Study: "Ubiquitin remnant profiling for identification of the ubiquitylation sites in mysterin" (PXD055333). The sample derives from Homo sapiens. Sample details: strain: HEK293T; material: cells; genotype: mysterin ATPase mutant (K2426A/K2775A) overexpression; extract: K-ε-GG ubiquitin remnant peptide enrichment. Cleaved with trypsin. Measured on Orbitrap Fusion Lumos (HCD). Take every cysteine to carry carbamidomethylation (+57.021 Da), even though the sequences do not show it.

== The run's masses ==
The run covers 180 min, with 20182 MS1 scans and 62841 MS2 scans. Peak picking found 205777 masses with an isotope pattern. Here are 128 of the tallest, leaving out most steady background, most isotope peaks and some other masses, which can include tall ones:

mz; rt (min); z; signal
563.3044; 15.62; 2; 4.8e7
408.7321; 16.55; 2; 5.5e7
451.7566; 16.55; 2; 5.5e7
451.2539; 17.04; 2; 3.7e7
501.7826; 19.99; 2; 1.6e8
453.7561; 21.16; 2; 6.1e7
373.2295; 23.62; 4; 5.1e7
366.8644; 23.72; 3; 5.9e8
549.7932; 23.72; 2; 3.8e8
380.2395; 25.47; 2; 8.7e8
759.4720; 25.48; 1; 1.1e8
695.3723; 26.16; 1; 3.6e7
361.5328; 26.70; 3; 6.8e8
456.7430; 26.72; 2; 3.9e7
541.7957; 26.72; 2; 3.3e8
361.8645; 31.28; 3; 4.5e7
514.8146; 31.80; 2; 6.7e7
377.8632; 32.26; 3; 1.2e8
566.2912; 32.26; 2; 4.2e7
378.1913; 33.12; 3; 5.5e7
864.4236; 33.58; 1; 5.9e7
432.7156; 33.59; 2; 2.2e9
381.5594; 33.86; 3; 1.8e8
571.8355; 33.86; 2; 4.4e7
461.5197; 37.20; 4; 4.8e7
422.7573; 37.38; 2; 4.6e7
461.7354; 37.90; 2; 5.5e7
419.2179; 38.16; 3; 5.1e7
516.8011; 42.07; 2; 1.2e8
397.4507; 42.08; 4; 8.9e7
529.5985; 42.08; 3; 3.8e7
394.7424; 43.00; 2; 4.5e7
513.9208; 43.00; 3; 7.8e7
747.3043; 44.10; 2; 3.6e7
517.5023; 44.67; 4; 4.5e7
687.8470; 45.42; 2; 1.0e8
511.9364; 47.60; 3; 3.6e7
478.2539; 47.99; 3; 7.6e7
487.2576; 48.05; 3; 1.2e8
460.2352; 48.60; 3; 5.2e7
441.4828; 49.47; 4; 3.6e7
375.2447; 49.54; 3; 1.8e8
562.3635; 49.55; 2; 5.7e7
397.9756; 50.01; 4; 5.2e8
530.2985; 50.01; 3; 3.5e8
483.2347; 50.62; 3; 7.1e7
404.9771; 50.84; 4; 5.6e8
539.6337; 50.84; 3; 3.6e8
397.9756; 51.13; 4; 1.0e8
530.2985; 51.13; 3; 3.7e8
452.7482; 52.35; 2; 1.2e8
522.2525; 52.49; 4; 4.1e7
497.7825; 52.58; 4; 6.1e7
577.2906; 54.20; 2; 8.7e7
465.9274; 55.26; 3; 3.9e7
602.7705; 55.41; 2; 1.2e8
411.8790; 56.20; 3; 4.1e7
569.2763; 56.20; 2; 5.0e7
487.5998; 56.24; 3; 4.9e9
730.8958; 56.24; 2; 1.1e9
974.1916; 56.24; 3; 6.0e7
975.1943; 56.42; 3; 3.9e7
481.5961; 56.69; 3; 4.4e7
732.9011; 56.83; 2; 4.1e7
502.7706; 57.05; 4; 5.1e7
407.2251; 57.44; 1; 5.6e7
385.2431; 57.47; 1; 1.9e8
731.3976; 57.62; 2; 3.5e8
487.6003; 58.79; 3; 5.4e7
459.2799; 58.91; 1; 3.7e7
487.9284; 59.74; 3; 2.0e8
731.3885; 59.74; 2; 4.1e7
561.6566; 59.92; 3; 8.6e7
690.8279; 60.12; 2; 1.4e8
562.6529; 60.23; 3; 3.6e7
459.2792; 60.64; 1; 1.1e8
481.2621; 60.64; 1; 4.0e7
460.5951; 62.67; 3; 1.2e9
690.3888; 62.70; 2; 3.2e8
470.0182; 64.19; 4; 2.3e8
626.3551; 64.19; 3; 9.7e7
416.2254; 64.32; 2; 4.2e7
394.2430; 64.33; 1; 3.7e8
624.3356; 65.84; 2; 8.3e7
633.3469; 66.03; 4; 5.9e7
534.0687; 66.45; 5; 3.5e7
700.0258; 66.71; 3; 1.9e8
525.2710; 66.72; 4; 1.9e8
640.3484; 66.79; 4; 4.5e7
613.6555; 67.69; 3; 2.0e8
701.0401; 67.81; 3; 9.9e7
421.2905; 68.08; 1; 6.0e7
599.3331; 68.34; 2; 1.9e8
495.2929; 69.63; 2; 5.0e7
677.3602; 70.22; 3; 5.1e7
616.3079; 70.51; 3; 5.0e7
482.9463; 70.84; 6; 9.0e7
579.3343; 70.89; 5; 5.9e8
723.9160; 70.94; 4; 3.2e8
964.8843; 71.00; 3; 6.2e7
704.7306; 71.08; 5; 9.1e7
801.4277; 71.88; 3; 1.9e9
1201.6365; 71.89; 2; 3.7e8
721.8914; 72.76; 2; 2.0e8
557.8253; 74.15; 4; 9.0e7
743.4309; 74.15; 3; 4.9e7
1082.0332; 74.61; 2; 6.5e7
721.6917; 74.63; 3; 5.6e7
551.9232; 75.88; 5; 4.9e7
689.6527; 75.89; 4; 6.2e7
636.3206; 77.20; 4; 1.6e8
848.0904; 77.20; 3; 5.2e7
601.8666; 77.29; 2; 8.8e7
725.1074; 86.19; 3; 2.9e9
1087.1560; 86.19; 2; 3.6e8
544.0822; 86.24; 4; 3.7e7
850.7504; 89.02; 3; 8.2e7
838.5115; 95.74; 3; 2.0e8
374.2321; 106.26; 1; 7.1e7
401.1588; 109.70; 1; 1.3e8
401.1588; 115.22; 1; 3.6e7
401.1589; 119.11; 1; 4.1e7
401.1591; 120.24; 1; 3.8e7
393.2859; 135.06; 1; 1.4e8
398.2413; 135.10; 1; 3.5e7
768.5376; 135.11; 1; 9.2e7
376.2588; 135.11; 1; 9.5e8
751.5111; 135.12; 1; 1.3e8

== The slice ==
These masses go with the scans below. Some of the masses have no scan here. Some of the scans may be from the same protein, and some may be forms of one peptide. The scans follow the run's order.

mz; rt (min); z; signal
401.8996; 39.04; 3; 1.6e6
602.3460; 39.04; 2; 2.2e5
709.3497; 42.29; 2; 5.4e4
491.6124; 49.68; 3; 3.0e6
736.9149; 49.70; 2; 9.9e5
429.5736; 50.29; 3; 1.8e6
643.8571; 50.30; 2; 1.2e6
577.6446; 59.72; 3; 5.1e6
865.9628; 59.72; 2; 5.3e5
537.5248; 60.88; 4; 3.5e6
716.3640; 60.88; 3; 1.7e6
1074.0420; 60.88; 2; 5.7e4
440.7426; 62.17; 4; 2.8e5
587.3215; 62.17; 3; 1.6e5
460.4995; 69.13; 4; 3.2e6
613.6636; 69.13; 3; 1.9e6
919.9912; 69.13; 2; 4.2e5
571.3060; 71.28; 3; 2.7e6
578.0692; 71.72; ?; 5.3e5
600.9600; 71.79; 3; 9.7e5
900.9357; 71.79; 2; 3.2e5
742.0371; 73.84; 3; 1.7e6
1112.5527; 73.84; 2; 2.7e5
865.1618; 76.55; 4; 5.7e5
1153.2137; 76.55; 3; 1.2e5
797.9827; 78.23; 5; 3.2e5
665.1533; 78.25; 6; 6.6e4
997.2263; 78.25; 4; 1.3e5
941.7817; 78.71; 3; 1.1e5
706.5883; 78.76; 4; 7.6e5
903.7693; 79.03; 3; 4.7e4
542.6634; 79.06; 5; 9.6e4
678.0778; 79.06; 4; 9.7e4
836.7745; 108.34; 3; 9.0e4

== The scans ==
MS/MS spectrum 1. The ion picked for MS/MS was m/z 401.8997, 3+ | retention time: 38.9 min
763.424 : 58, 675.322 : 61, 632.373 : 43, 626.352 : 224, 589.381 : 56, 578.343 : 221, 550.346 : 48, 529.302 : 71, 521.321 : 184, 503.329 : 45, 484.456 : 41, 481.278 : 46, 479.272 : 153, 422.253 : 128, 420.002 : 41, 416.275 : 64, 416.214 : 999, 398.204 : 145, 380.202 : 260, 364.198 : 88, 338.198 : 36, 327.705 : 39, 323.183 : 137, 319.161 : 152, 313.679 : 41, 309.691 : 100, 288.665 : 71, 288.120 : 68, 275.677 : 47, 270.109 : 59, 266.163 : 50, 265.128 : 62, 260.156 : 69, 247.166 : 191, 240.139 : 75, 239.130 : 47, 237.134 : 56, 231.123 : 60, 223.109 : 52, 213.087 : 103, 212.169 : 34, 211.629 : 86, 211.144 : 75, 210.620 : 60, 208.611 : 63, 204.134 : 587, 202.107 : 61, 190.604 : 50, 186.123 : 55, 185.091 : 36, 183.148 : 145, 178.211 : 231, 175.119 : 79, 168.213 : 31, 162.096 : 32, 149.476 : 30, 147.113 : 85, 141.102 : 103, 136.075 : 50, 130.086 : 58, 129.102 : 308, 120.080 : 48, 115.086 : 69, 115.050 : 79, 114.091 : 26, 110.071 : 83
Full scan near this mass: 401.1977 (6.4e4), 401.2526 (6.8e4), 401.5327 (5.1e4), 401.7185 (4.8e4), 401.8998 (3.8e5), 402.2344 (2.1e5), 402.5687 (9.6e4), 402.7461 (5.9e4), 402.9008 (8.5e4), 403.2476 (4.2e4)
Likeliest peptide: K[+114.0429]HVVPLPDGK [0.99]
From: E3 ubiquitin-protein ligase RNF213 (RNF213, Q63HN8)
Peak annotations:
416.214: y4
204.134: y2
129.102: y1-H2O
380.202: b2
626.352: y6
578.343: b4
479.272: b3
319.161: y3
398.204: y4-H2O
183.148: PL-CO internal
213.087: PD internal
147.113: y1
110.071: immonium H
240.139: b3++
211.144: PL internal
529.302: y5
208.611: y4++
270.109: PDG internal
130.086: y1-NH3
237.134: HV internal
186.123: y2-H2O
190.604: b2++
550.346: a4
481.278: y9++
313.679: y6++
185.091: PD-CO internal
338.198: b5++

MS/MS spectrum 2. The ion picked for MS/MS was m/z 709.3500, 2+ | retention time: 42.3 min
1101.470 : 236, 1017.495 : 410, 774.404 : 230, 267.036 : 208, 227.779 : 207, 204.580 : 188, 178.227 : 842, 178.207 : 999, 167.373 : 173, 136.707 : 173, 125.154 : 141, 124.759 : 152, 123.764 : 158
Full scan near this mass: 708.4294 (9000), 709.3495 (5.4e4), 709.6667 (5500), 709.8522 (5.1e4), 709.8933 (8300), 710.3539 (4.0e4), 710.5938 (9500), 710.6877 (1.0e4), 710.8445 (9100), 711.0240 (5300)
Likeliest peptide: ATDLDQEVK[+114.0429]ER [0.60]; alternatively something else [0.40]
From: Cullin-associated NEDD8-dissociated protein 2 (CAND2, O75155), if the peptide is right
Peak annotations:
1017.495: y7
774.404: y5

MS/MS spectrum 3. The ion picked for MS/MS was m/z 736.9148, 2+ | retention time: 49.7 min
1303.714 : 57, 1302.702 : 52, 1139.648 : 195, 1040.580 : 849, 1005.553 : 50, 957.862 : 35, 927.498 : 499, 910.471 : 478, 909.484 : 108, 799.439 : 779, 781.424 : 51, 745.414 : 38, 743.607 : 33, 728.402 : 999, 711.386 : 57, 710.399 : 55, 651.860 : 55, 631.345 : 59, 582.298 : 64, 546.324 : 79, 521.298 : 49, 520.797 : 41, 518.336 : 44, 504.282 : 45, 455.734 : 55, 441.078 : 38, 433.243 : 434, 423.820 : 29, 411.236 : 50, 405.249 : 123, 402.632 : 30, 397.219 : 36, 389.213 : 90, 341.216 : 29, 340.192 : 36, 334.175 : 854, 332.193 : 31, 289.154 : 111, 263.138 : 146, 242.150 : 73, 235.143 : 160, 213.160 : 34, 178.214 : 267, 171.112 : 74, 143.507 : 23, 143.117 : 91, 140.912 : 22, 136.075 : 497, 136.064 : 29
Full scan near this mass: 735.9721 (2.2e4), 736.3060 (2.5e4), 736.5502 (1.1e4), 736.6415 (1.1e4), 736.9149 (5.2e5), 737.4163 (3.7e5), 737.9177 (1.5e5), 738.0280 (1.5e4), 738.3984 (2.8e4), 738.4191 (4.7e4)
Likeliest peptide: GIYVIQAPK[+114.0429]GGQK [0.98]
From: E3 ubiquitin-protein ligase RNF213 (RNF213, Q63HN8)
Peak annotations:
728.402: y6
334.175: b3
1040.580: y9
799.439: y7
927.498: y8
136.075: immonium Y
910.471: y8-NH3
433.243: b4
1139.648: y10
235.143: YV-CO internal
263.138: YV internal
405.249: a4
143.117: a2
389.213: y4
546.324: b5
171.112: b2
242.150: IQ internal
582.298: PK[+114.0429]GGQ internal
631.345: y5
1303.714: y11 M+1
455.734: y8-NH3++
651.860: y11++
1302.702: y11
411.236: APK[+114.0429] internal
521.298: y9++ M+1
504.282: YVIQ internal
520.797: y9++
745.414: b7
397.219: PK[+114.0429]G internal
213.160: VI internal
332.193: y3
341.216: VIQ internal

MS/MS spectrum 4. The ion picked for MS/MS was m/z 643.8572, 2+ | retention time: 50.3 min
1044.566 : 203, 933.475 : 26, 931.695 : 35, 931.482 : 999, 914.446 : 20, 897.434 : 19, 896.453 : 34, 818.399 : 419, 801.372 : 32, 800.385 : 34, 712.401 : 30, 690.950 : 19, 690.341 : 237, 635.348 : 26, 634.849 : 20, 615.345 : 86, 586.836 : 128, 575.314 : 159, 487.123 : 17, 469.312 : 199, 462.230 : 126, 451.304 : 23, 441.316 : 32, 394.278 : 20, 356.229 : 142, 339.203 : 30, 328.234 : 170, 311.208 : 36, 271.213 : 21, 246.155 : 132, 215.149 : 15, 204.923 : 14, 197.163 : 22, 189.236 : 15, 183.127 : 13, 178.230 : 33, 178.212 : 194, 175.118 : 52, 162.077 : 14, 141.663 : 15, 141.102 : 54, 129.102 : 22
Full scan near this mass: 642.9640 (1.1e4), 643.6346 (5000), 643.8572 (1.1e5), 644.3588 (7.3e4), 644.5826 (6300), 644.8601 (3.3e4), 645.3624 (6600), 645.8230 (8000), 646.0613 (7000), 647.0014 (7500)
Likeliest peptide: K[+114.0429]LLQDISEAR [0.99]
From: E3 ubiquitin-protein ligase RNF213 (RNF213, Q63HN8)
Peak annotations:
931.482: y8
818.399: y7
690.341: y6
1044.566: y9
469.312: b3
328.234: a2
575.314: y5
356.229: b2
246.155: y2
462.230: y4
175.118: y1
800.385: y7-H2O
801.372: y7-NH3
441.316: a3
339.203: b2-NH3
712.401: b5
635.348: prec-NH3++
451.304: b3-H2O
634.849: prec-H2O++
215.149: a1

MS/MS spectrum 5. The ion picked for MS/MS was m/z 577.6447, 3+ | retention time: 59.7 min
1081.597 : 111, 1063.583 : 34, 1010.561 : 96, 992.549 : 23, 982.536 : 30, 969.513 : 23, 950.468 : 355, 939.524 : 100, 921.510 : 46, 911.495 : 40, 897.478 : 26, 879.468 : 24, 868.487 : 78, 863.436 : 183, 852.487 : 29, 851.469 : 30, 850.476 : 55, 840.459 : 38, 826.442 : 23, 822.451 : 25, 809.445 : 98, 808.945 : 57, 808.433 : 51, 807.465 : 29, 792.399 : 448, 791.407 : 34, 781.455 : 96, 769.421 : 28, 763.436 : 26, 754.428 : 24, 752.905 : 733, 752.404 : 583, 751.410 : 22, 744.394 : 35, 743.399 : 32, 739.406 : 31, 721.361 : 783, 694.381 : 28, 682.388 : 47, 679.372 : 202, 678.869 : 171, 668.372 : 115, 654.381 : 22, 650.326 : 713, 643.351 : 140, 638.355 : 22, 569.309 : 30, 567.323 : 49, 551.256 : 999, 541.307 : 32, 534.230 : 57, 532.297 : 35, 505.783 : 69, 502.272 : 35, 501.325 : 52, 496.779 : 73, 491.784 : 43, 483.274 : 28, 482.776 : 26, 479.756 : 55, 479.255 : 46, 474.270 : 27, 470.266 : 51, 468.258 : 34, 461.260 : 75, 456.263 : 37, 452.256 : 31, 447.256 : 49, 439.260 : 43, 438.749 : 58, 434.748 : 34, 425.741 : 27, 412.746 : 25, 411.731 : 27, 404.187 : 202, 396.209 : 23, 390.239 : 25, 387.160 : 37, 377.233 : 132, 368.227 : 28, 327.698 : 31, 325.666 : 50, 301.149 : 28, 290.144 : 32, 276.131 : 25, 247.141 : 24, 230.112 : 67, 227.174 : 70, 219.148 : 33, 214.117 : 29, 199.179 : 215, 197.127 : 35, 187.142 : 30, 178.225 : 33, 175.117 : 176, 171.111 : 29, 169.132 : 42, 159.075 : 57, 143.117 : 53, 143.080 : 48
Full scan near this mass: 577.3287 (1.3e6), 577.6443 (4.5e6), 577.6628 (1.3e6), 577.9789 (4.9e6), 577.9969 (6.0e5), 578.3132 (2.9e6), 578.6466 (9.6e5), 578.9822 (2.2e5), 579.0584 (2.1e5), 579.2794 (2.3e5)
Likeliest peptide: VPK[+114.0429]QTLSAAAVFNDR [0.98]
From: E3 ubiquitin-protein ligase RNF213 (RNF213, Q63HN8)
Peak annotations:
551.256: y4
721.361: y6
650.326: y5
792.399: y7
950.468: y9
404.187: y3
863.436: y8
175.117: y1
668.372: b5
1081.597: b10
939.524: b8
1010.561: b9
781.455: b6
868.487: b7
461.260: b8-H2O++
496.779: b9-H2O++
505.783: b9++
230.112: QT internal
159.075: SA internal
534.230: y4-NH3
850.476: b7-H2O
143.117: AV-CO internal
470.266: b8++
325.666: y5++
567.323: b4
143.080: AA internal
682.388: PK[+114.0429]QTL internal
921.510: b8-H2O
169.132: a2
387.160: y3-NH3
532.297: b10-H2O++
197.127: b2
468.258: PK[+114.0429]Q internal
434.748: b7++
1063.583: b10-H2O
219.148: VF-CO internal
541.307: b10++
290.144: y2
214.117: AAA internal
171.111: AV internal
301.149: SAAA internal
769.421: PK[+114.0429]QTLS internal
425.741: b7-H2O++
276.131: y4++
247.141: VF internal
992.549: b9-H2O

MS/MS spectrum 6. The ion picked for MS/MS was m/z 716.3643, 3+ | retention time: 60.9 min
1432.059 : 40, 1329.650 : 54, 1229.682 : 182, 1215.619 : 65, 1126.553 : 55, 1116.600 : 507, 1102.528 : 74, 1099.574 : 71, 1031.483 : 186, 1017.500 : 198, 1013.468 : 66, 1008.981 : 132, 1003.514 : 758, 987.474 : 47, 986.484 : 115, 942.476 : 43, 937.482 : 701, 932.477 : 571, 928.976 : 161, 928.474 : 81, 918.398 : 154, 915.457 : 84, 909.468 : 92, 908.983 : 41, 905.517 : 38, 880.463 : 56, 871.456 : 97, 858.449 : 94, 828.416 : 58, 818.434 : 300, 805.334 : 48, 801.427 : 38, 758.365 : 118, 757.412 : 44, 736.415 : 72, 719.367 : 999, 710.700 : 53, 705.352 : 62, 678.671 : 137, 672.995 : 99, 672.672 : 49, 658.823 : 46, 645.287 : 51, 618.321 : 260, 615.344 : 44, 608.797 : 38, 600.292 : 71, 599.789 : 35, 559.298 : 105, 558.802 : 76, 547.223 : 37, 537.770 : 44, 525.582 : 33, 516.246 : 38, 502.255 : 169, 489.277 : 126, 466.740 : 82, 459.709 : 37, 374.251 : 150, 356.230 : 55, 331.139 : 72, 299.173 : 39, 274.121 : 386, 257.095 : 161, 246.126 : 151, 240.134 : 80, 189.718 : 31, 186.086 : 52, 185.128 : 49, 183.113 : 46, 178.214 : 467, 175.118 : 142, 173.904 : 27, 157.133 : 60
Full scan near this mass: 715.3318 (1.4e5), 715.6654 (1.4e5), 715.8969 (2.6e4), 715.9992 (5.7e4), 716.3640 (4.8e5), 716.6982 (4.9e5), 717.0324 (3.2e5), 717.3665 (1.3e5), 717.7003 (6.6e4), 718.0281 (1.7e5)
Likeliest peptide: LCGTDEK[+114.0429]ILANVTEDAKR [0.99]
From: E3 ubiquitin-protein ligase RNF213 (RNF213, Q63HN8)
Peak annotations:
719.367: y6
1003.514: y9
937.482: y16++
932.477: y8
1116.600: y10
274.121: b2
818.434: y7
618.321: y5
1017.500: y17++
1031.483: b8
1229.682: y11
502.255: y9++
928.976: y16-NH3++
918.398: b7
246.126: a2
374.251: y3
175.118: y1
678.671: y17+++
1008.981: y17-NH3++
489.277: y4
986.484: y9-NH3
559.298: y10++ M+1
858.449: y14++
915.457: y8-NH3
466.740: y8++
928.474: y16-H2O++
558.802: y10++
736.415: y12++
331.139: b3
1099.574: y10-NH3
1013.468: b8-H2O
157.133: LA-CO internal
356.230: K[+114.0429]I internal
1126.553: b9-H2O
1329.650: b11
186.086: AN internal
185.128: LA internal
615.344: y11++
908.983: y15++
299.173: LAN internal
516.246: b8++
547.223: b5
599.789: b10-NH3++

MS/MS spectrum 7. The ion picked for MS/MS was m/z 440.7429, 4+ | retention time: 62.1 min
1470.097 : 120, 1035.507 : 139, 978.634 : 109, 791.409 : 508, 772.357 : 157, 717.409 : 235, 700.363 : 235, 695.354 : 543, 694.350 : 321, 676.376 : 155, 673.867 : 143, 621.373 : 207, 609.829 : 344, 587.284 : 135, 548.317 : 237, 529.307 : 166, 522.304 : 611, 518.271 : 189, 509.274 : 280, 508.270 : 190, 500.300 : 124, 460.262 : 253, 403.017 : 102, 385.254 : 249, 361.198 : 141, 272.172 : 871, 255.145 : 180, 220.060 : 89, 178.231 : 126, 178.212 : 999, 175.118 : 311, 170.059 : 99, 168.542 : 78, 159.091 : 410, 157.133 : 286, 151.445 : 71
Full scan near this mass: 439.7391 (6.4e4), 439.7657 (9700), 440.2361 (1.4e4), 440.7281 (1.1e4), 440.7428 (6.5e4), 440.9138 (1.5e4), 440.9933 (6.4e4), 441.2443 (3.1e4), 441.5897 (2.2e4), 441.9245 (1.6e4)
Likeliest peptide: LWK[+114.0429]ALDKDQYLPR [0.90]; alternatively LWKALDK[+114.0429]DQYLPR [0.10]
From: E3 ubiquitin-protein ligase RNF213 (RNF213, Q63HN8)
Peak annotations, assuming the first:
272.172: y2
791.409: y6
159.091: immonium W
609.829: y10++
175.118: y1
460.262: y7++
385.254: y3
548.317: y4
255.145: y2-NH3
676.376: y5

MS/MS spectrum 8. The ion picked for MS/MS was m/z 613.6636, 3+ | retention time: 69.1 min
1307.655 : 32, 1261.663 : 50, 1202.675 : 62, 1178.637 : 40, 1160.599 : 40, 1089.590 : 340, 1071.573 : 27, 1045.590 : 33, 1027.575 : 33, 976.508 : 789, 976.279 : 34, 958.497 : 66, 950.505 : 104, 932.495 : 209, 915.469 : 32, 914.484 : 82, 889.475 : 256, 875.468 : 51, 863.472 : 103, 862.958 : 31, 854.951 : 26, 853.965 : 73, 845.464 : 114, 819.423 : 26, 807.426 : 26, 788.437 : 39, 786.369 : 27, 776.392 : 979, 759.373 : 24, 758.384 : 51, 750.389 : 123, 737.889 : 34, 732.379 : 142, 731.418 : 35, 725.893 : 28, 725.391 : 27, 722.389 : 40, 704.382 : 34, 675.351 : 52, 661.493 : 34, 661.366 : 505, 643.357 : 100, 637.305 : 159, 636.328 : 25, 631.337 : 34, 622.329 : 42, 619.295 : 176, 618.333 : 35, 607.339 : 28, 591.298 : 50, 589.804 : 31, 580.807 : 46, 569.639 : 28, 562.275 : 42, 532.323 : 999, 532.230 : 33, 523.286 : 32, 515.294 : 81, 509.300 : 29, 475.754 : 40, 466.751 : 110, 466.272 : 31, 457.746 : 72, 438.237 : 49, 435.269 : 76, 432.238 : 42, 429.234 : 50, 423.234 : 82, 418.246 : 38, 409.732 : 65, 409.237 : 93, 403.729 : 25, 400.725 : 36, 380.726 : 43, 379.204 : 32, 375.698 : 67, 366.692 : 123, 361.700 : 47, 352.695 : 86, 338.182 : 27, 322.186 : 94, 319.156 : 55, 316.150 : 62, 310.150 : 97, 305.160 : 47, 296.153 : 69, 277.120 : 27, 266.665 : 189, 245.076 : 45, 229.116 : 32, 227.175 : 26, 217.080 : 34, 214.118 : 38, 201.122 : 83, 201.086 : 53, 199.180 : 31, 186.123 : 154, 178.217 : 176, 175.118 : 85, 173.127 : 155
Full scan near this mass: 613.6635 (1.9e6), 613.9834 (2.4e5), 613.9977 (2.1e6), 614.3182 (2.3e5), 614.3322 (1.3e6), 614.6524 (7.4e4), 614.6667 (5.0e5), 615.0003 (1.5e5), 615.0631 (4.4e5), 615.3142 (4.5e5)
Likeliest peptide: EK[+114.0429]QHLLSIDEPLFR [0.99]
From: E3 ubiquitin-protein ligase RNF213 (RNF213, Q63HN8)
Peak annotations:
532.323: y4
776.392: y6
976.508: y8
661.366: y5
1089.590: y9
889.475: y7
932.495: b7-H2O
266.665: y4++
619.295: b4-H2O
637.305: b4
173.127: LS-CO internal
732.379: b5-H2O
366.692: b5-H2O++
750.389: b5
845.464: b6-H2O
466.751: b7-H2O++
950.505: b7
863.472: b6
643.357: y5-H2O
310.150: b4-H2O++
322.186: y2
175.118: y1
201.122: LS internal
423.234: b6-H2O++
515.294: y4-NH3
435.269: y3
375.698: b5++
958.497: y8-H2O
1202.675: y10
316.150: SID internal
319.156: b4++
758.384: y6-H2O
429.234: LSID internal
305.160: y2-NH3
580.807: b9-H2O++
245.076: DE internal
432.238: b6++
1160.599: b9-H2O
722.389: a5
475.754: b7++
418.246: y3-NH3
217.080: DE-CO internal
523.286: b8-H2O++
229.116: ID internal
1307.655: b10
199.180: LL-CO internal
725.893: y12-NH3++
725.391: y12-H2O++
1071.573: y9-H2O
227.175: LL internal
759.373: y6-NH3

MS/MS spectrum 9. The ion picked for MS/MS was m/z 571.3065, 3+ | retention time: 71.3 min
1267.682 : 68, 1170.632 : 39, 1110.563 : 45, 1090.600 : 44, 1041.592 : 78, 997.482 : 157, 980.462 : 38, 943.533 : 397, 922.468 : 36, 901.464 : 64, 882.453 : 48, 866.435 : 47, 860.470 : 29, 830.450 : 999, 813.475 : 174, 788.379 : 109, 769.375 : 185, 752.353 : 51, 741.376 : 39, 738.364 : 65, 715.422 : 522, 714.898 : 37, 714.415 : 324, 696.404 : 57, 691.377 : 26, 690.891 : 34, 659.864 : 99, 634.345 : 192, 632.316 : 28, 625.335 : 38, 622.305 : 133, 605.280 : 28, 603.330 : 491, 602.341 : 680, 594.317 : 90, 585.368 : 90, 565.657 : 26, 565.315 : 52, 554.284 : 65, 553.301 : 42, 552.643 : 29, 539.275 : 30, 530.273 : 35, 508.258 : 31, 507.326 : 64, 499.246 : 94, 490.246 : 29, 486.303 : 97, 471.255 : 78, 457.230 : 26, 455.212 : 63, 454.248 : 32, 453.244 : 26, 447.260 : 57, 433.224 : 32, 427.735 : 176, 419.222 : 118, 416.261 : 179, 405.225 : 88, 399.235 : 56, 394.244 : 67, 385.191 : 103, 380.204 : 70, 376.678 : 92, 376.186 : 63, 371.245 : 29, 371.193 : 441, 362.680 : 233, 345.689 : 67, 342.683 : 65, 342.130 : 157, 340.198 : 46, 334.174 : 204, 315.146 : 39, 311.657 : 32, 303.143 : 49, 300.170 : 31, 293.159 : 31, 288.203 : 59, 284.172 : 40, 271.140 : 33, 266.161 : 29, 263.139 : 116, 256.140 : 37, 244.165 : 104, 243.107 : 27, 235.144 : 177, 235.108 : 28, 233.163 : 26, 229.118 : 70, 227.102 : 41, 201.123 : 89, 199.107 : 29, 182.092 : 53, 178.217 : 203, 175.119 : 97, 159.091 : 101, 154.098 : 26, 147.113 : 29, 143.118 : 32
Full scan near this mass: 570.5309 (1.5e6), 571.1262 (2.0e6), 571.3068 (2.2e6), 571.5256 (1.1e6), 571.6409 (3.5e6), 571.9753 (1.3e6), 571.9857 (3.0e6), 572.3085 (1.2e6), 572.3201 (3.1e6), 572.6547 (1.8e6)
Likeliest peptide: HK[+114.0429]NQFLDIWQLR [0.99]
From: E3 ubiquitin-protein ligase RNF213 (RNF213, Q63HN8)
Peak annotations:
830.450: y6
602.341: y4
715.422: y5
943.533: y7
769.375: b5
416.261: y3
997.482: b7
622.305: b4
385.191: b5++
159.091: immonium W
175.119: y1
499.246: b7++
376.678: b5-NH3++
201.123: LD-CO internal
380.204: b2
229.118: LD internal
376.186: b5-H2O++
288.203: y2
399.235: y3-NH3
182.092: b2-NH3++
752.353: b5-NH3
303.143: b4-NH3++
882.453: b6
1110.563: b8
1090.600: y8
741.376: a5
315.146: WQ internal
980.462: b7-NH3
433.224: b6-NH3++
311.657: b4++
293.159: y4-NH3++
300.170: IW internal
490.246: b7-H2O++
605.280: b4-NH3
632.316: K[+114.0429]NQF internal
243.107: NQ internal

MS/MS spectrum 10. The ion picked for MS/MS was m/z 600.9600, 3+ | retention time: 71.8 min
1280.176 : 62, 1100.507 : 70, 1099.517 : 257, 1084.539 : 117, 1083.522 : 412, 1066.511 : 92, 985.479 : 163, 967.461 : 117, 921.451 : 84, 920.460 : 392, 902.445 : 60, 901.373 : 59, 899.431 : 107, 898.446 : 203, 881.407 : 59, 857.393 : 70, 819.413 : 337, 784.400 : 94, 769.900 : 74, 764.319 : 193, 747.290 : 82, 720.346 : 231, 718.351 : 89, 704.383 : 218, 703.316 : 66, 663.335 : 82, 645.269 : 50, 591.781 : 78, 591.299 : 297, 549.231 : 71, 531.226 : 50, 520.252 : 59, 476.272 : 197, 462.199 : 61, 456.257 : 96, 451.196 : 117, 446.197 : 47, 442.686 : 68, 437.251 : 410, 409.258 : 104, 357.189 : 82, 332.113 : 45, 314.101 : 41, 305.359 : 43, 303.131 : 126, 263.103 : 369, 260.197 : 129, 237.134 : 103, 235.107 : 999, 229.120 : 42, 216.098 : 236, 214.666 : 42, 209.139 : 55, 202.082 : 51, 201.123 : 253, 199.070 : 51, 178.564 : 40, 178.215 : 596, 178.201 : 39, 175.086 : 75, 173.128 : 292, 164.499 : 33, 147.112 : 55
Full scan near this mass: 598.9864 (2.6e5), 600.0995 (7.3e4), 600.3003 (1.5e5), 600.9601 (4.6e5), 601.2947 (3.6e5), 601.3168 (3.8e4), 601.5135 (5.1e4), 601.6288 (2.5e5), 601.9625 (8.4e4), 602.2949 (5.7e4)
Likeliest peptide: DFVNK[+114.0429]YTDLDSELK [0.99]
From: E3 ubiquitin-protein ligase RNF213 (RNF213, Q63HN8)
Peak annotations:
235.107: a2
1083.522: y9
920.460: y8
263.103: b2
819.413: y7
591.299: y5
201.123: DL-CO internal
720.346: y11++
704.383: y6
476.272: y4
260.197: y2
456.257: VNK[+114.0429] internal
718.351: b5
663.335: y10++
357.189: NK[+114.0429] internal
902.445: y8-H2O
881.407: b6
520.252: NK[+114.0429]Y internal
147.112: y1
229.120: DL internal

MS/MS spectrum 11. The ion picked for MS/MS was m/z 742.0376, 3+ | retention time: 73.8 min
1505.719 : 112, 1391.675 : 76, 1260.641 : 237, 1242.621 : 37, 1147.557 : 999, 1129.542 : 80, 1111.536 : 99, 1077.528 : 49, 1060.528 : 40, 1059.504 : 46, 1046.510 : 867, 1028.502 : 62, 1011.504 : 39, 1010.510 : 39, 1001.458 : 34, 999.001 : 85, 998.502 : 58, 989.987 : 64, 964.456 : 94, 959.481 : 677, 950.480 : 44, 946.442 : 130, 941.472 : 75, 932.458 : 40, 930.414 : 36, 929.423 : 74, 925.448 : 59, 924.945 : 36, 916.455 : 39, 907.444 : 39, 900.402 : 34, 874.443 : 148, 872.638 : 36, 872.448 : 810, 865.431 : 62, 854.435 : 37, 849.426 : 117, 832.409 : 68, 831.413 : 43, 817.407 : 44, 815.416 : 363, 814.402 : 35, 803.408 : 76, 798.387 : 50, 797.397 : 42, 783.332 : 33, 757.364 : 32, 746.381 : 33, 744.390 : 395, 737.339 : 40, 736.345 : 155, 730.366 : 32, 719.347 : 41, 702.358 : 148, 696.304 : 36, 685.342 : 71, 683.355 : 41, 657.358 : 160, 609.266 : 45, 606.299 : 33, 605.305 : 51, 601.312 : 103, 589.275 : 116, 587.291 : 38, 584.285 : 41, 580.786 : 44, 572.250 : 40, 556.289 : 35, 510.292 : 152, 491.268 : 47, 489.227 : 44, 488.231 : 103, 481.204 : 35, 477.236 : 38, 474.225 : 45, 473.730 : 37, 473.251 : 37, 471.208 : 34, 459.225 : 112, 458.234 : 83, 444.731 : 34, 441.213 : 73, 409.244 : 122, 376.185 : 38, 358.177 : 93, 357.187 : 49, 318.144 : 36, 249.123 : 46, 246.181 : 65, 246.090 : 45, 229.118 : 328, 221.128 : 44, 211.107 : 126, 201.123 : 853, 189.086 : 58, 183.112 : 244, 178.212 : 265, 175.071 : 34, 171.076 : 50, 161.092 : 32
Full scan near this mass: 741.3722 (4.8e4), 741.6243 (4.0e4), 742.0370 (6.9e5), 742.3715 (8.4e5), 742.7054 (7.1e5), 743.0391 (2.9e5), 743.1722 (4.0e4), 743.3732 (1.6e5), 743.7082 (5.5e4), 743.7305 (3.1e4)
Likeliest peptide: EVFTK[+114.0429]NMLTSSGASFTYVK [0.99]
From: E3 ubiquitin-protein ligase RNF213 (RNF213, Q63HN8)
Peak annotations:
1147.557: y11
1046.510: y10
201.123: a2
872.448: y8
959.481: y9
744.390: y6
815.416: y7
229.118: b2
1260.641: y12
657.358: y5
510.292: y4
874.443: y15++
946.442: b7-H2O
211.107: b2-H2O
409.244: y3
589.275: TK[+114.0429]NM internal
1505.719: y14
459.225: b4-H2O
488.231: K[+114.0429]NM internal
601.312: K[+114.0429]NML internal
964.456: b7
358.177: b3-H2O
999.001: y17++ M+1
458.234: TK[+114.0429]N internal
1129.542: y11-H2O
1391.675: y13
941.472: y9-H2O
246.181: y2
989.987: y17-NH3++
865.431: y15-H2O++
1028.502: y10-H2O
925.448: y16++ M+1
998.502: y17++
189.086: TS internal
605.305: FTK[+114.0429]N internal
171.076: TS-H2O internal
1077.528: b8
357.187: K[+114.0429]N internal
249.123: FT internal
474.225: b7-NH3++
246.090: NM internal
580.786: b9-H2O++
221.128: FT-CO internal
916.455: y16-NH3++
477.236: b4
376.185: b3
473.730: b7-H2O++
1242.621: y12-H2O
854.435: y8-H2O
924.945: y16++
175.071: SS internal
161.092: TS-CO internal

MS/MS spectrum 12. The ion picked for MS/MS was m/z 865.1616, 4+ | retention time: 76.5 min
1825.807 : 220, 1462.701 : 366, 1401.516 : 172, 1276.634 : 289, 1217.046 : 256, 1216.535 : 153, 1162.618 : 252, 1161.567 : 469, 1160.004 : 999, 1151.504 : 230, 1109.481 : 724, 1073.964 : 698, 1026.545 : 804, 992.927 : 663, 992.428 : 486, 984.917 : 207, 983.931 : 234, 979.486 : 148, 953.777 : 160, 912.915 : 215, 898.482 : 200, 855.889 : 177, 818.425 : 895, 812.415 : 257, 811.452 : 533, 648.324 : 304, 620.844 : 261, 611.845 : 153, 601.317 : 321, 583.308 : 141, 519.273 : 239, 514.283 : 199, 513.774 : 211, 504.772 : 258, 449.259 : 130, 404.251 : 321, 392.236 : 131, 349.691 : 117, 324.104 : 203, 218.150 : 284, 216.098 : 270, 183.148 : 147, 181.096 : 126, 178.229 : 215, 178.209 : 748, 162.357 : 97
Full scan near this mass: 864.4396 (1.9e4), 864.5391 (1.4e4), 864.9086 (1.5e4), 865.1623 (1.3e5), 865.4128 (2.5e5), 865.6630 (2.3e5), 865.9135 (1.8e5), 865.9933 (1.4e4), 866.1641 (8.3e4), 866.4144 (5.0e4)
Likeliest peptide: LTKEEPLSQITAYCNSCWDTK[+114.0429]GLEDSVAK [0.99]
From: E3 ubiquitin-protein ligase RNF213 (RNF213, Q63HN8)
Peak annotations:
1160.004: y19++
818.425: y8
1026.545: b9
1109.481: y18++
1073.964: y17++
992.927: y16++ M+1
811.452: b7
992.428: y16++
1462.701: y12
404.251: y4
601.317: b5
648.324: y6
1276.634: y11
218.150: y2
216.098: SQ internal
620.844: b11++
504.772: b9-H2O++
1217.046: y20++ M+1
519.273: y5
983.931: y16-NH3++
1151.504: y19-NH3++
513.774: b9++
898.482: b8
611.845: b11-H2O++
1216.535: y20++
583.308: b5-H2O
349.691: b6++

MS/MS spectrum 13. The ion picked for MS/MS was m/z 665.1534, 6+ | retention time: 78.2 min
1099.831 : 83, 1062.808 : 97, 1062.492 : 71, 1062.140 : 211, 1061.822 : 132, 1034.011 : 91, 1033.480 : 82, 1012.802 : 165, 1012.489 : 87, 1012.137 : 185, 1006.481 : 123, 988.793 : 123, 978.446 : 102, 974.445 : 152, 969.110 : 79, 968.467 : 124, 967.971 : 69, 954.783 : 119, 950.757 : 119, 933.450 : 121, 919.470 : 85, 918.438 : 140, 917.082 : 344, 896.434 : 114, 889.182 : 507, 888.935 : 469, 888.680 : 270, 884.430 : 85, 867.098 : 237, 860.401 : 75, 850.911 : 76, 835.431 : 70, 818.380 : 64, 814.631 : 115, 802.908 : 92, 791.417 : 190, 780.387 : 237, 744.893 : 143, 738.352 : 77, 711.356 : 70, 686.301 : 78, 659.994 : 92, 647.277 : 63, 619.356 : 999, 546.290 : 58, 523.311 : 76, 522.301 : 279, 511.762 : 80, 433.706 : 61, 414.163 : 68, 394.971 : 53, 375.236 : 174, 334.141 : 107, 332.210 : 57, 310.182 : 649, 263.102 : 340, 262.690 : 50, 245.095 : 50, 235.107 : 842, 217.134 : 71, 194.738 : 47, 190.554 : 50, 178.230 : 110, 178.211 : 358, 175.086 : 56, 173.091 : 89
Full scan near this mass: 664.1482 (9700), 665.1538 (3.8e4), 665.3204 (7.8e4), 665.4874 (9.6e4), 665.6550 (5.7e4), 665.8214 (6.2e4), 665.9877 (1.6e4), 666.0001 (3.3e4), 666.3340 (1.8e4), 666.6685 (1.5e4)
Likeliest peptide: DFATPSLHTSDQSPGK[+114.0429]HMVTMDGVREEDLAPFSLR [0.90]
From: E3 ubiquitin-protein ligase RNF213 (RNF213, Q63HN8)
Peak annotations:
619.356: y5
235.107: a2
310.182: y5++
263.102: b2
522.301: y4
867.098: y22+++
375.236: y3
744.893: y13++
918.438: y16++
1061.822: b28+++
968.467: y17++ M+1
334.141: b3
967.971: y17++
245.095: b2-H2O

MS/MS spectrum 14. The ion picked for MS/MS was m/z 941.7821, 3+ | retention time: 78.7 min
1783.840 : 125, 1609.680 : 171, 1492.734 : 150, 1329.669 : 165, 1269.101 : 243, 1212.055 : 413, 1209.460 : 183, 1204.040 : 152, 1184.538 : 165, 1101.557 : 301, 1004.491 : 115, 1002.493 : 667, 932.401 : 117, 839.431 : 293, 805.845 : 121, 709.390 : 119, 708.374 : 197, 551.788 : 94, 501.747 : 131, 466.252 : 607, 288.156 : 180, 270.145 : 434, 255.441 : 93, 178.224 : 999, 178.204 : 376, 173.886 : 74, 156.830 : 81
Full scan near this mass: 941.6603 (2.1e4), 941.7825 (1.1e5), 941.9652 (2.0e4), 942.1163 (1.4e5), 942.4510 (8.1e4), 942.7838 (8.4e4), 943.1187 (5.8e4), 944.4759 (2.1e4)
Likeliest peptide: SSLLGSGDWHQYYDIVYMK[+114.0429]PHGR [0.90]
From: E3 ubiquitin-protein ligase RNF213 (RNF213, Q63HN8)
Peak annotations:
1002.493: y7
466.252: y4
270.145: b3-H2O
1212.055: y19++
1101.557: y8
839.431: y6
288.156: b3
1609.680: b14
1329.669: y10
1492.734: y11
501.747: y7++
1783.840: y13

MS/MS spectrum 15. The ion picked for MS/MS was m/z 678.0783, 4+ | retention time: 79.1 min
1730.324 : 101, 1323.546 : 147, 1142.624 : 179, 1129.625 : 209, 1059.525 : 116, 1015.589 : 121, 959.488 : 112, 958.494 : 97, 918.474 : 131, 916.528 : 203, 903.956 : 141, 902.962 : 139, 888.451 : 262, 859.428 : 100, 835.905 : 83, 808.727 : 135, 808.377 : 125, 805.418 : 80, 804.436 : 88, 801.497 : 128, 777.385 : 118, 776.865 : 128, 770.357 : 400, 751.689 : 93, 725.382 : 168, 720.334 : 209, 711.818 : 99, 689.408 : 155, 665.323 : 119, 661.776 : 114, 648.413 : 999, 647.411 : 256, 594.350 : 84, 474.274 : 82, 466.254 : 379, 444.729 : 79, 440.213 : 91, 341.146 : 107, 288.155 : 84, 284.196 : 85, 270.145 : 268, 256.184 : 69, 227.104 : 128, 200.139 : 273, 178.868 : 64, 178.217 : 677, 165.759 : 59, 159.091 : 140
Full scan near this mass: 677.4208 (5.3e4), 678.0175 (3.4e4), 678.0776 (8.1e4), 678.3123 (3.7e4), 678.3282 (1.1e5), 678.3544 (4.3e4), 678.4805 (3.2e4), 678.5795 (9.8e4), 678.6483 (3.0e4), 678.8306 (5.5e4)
Against scan 14, this peptide measures about 114.04 Da lighter. The peaks in common include that scan's b3 and y4. Moved by the same mass, divided by the ion's charge: that scan's y6 to 725.382, y7 to 888.451, y7++ to 444.729.
Likeliest peptide: SSLLGSGDWHQYYDIVYMKPHGR [0.90]
From: E3 ubiquitin-protein ligase RNF213 (RNF213, Q63HN8)
Peak annotations:
770.357: y19+++
466.254: y4
270.145: b3-H2O
888.451: y7
725.382: y6
903.956: y14++
159.091: immonium W
288.155: b3
594.350: y5
444.729: y7++
Likely also present: LVAIVDVIDQNR (2+, m/z 677.89): b3 284.196, y7 859.428, y8 958.494, y10 1142.624

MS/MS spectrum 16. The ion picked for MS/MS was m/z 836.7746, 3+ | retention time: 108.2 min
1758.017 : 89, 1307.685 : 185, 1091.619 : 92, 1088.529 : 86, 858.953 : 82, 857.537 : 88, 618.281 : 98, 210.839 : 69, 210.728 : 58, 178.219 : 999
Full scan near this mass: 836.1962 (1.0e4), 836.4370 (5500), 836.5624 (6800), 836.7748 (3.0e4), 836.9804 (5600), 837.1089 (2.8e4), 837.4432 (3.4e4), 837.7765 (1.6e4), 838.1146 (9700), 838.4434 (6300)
Likeliest peptide: VM[+15.9949]EELPLM[+15.9949]LLSEFSLVDK[+114.0429]LR [0.90]
From: E3 ubiquitin-protein ligase RNF213 (RNF213, Q63HN8)
Peak annotations:
1307.685: y10
618.281: b5
1091.619: y8
857.537: y6
1088.529: b9

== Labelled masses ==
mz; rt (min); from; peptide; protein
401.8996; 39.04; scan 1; K[+114.0429]HVVPLPDGK; RNF213
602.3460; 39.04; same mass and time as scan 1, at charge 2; K[+114.0429]HVVPLPDGK; RNF213
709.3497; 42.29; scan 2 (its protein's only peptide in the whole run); ATDLDQEVK[+114.0429]ER (uncertain); CAND2, if the peptide is right (rests on one peptide)
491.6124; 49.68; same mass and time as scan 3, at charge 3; GIYVIQAPK[+114.0429]GGQK; RNF213
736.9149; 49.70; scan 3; GIYVIQAPK[+114.0429]GGQK; RNF213
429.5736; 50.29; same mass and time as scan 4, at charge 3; K[+114.0429]LLQDISEAR; RNF213
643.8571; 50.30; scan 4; K[+114.0429]LLQDISEAR; RNF213
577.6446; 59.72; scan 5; VPK[+114.0429]QTLSAAAVFNDR; RNF213
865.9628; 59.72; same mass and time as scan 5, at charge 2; VPK[+114.0429]QTLSAAAVFNDR; RNF213
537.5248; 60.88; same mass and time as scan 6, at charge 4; LCGTDEK[+114.0429]ILANVTEDAKR; RNF213
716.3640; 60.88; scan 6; LCGTDEK[+114.0429]ILANVTEDAKR; RNF213
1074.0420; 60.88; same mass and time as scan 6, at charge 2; LCGTDEK[+114.0429]ILANVTEDAKR; RNF213
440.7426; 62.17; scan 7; LWK[+114.0429]ALDKDQYLPR (site uncertain); RNF213
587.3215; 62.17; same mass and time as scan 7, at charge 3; LWK[+114.0429]ALDKDQYLPR (site uncertain); RNF213
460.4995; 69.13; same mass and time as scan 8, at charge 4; EK[+114.0429]QHLLSIDEPLFR; RNF213
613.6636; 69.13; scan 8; EK[+114.0429]QHLLSIDEPLFR; RNF213
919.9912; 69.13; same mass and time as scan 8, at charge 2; EK[+114.0429]QHLLSIDEPLFR; RNF213
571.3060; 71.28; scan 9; HK[+114.0429]NQFLDIWQLR; RNF213
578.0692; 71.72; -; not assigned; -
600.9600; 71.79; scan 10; DFVNK[+114.0429]YTDLDSELK; RNF213
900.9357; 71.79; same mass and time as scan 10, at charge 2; DFVNK[+114.0429]YTDLDSELK; RNF213
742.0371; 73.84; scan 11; EVFTK[+114.0429]NMLTSSGASFTYVK; RNF213
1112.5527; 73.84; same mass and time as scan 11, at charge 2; EVFTK[+114.0429]NMLTSSGASFTYVK; RNF213
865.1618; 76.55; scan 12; LTKEEPLSQITAYCNSCWDTK[+114.0429]GLEDSVAK; RNF213
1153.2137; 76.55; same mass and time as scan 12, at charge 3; LTKEEPLSQITAYCNSCWDTK[+114.0429]GLEDSVAK; RNF213
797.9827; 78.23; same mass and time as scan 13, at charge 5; DFATPSLHTSDQSPGK[+114.0429]HMVTMDGVREEDLAPFSLR; RNF213
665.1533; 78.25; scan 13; DFATPSLHTSDQSPGK[+114.0429]HMVTMDGVREEDLAPFSLR; RNF213
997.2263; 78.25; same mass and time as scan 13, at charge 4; DFATPSLHTSDQSPGK[+114.0429]HMVTMDGVREEDLAPFSLR; RNF213
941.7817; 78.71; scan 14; SSLLGSGDWHQYYDIVYMK[+114.0429]PHGR; RNF213
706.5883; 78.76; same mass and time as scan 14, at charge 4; SSLLGSGDWHQYYDIVYMK[+114.0429]PHGR; RNF213
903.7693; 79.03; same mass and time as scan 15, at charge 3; SSLLGSGDWHQYYDIVYMKPHGR; RNF213
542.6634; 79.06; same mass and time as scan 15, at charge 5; SSLLGSGDWHQYYDIVYMKPHGR; RNF213
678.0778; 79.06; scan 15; SSLLGSGDWHQYYDIVYMKPHGR; RNF213
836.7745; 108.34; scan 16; VM[+15.9949]EELPLM[+15.9949]LLSEFSLVDK[+114.0429]LR; RNF213

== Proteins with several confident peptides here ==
- Scans 1, 3, 4, 5, 6, 7, 8, 9, 10, 11, 12, 13, 14, 15 and 16: 14 peptides of E3 ubiquitin-protein ligase RNF213 (RNF213, Q63HN8). These scans cover residues 484-506, 596-605, 746-759, 916-934, 965-993, 1063-1080, 1112-1123, 1309-1322, 1405-1414, 1495-1507, 1544-1556, 1760-1779, 1969-1983 and 2261-2295 of its 5207 residues.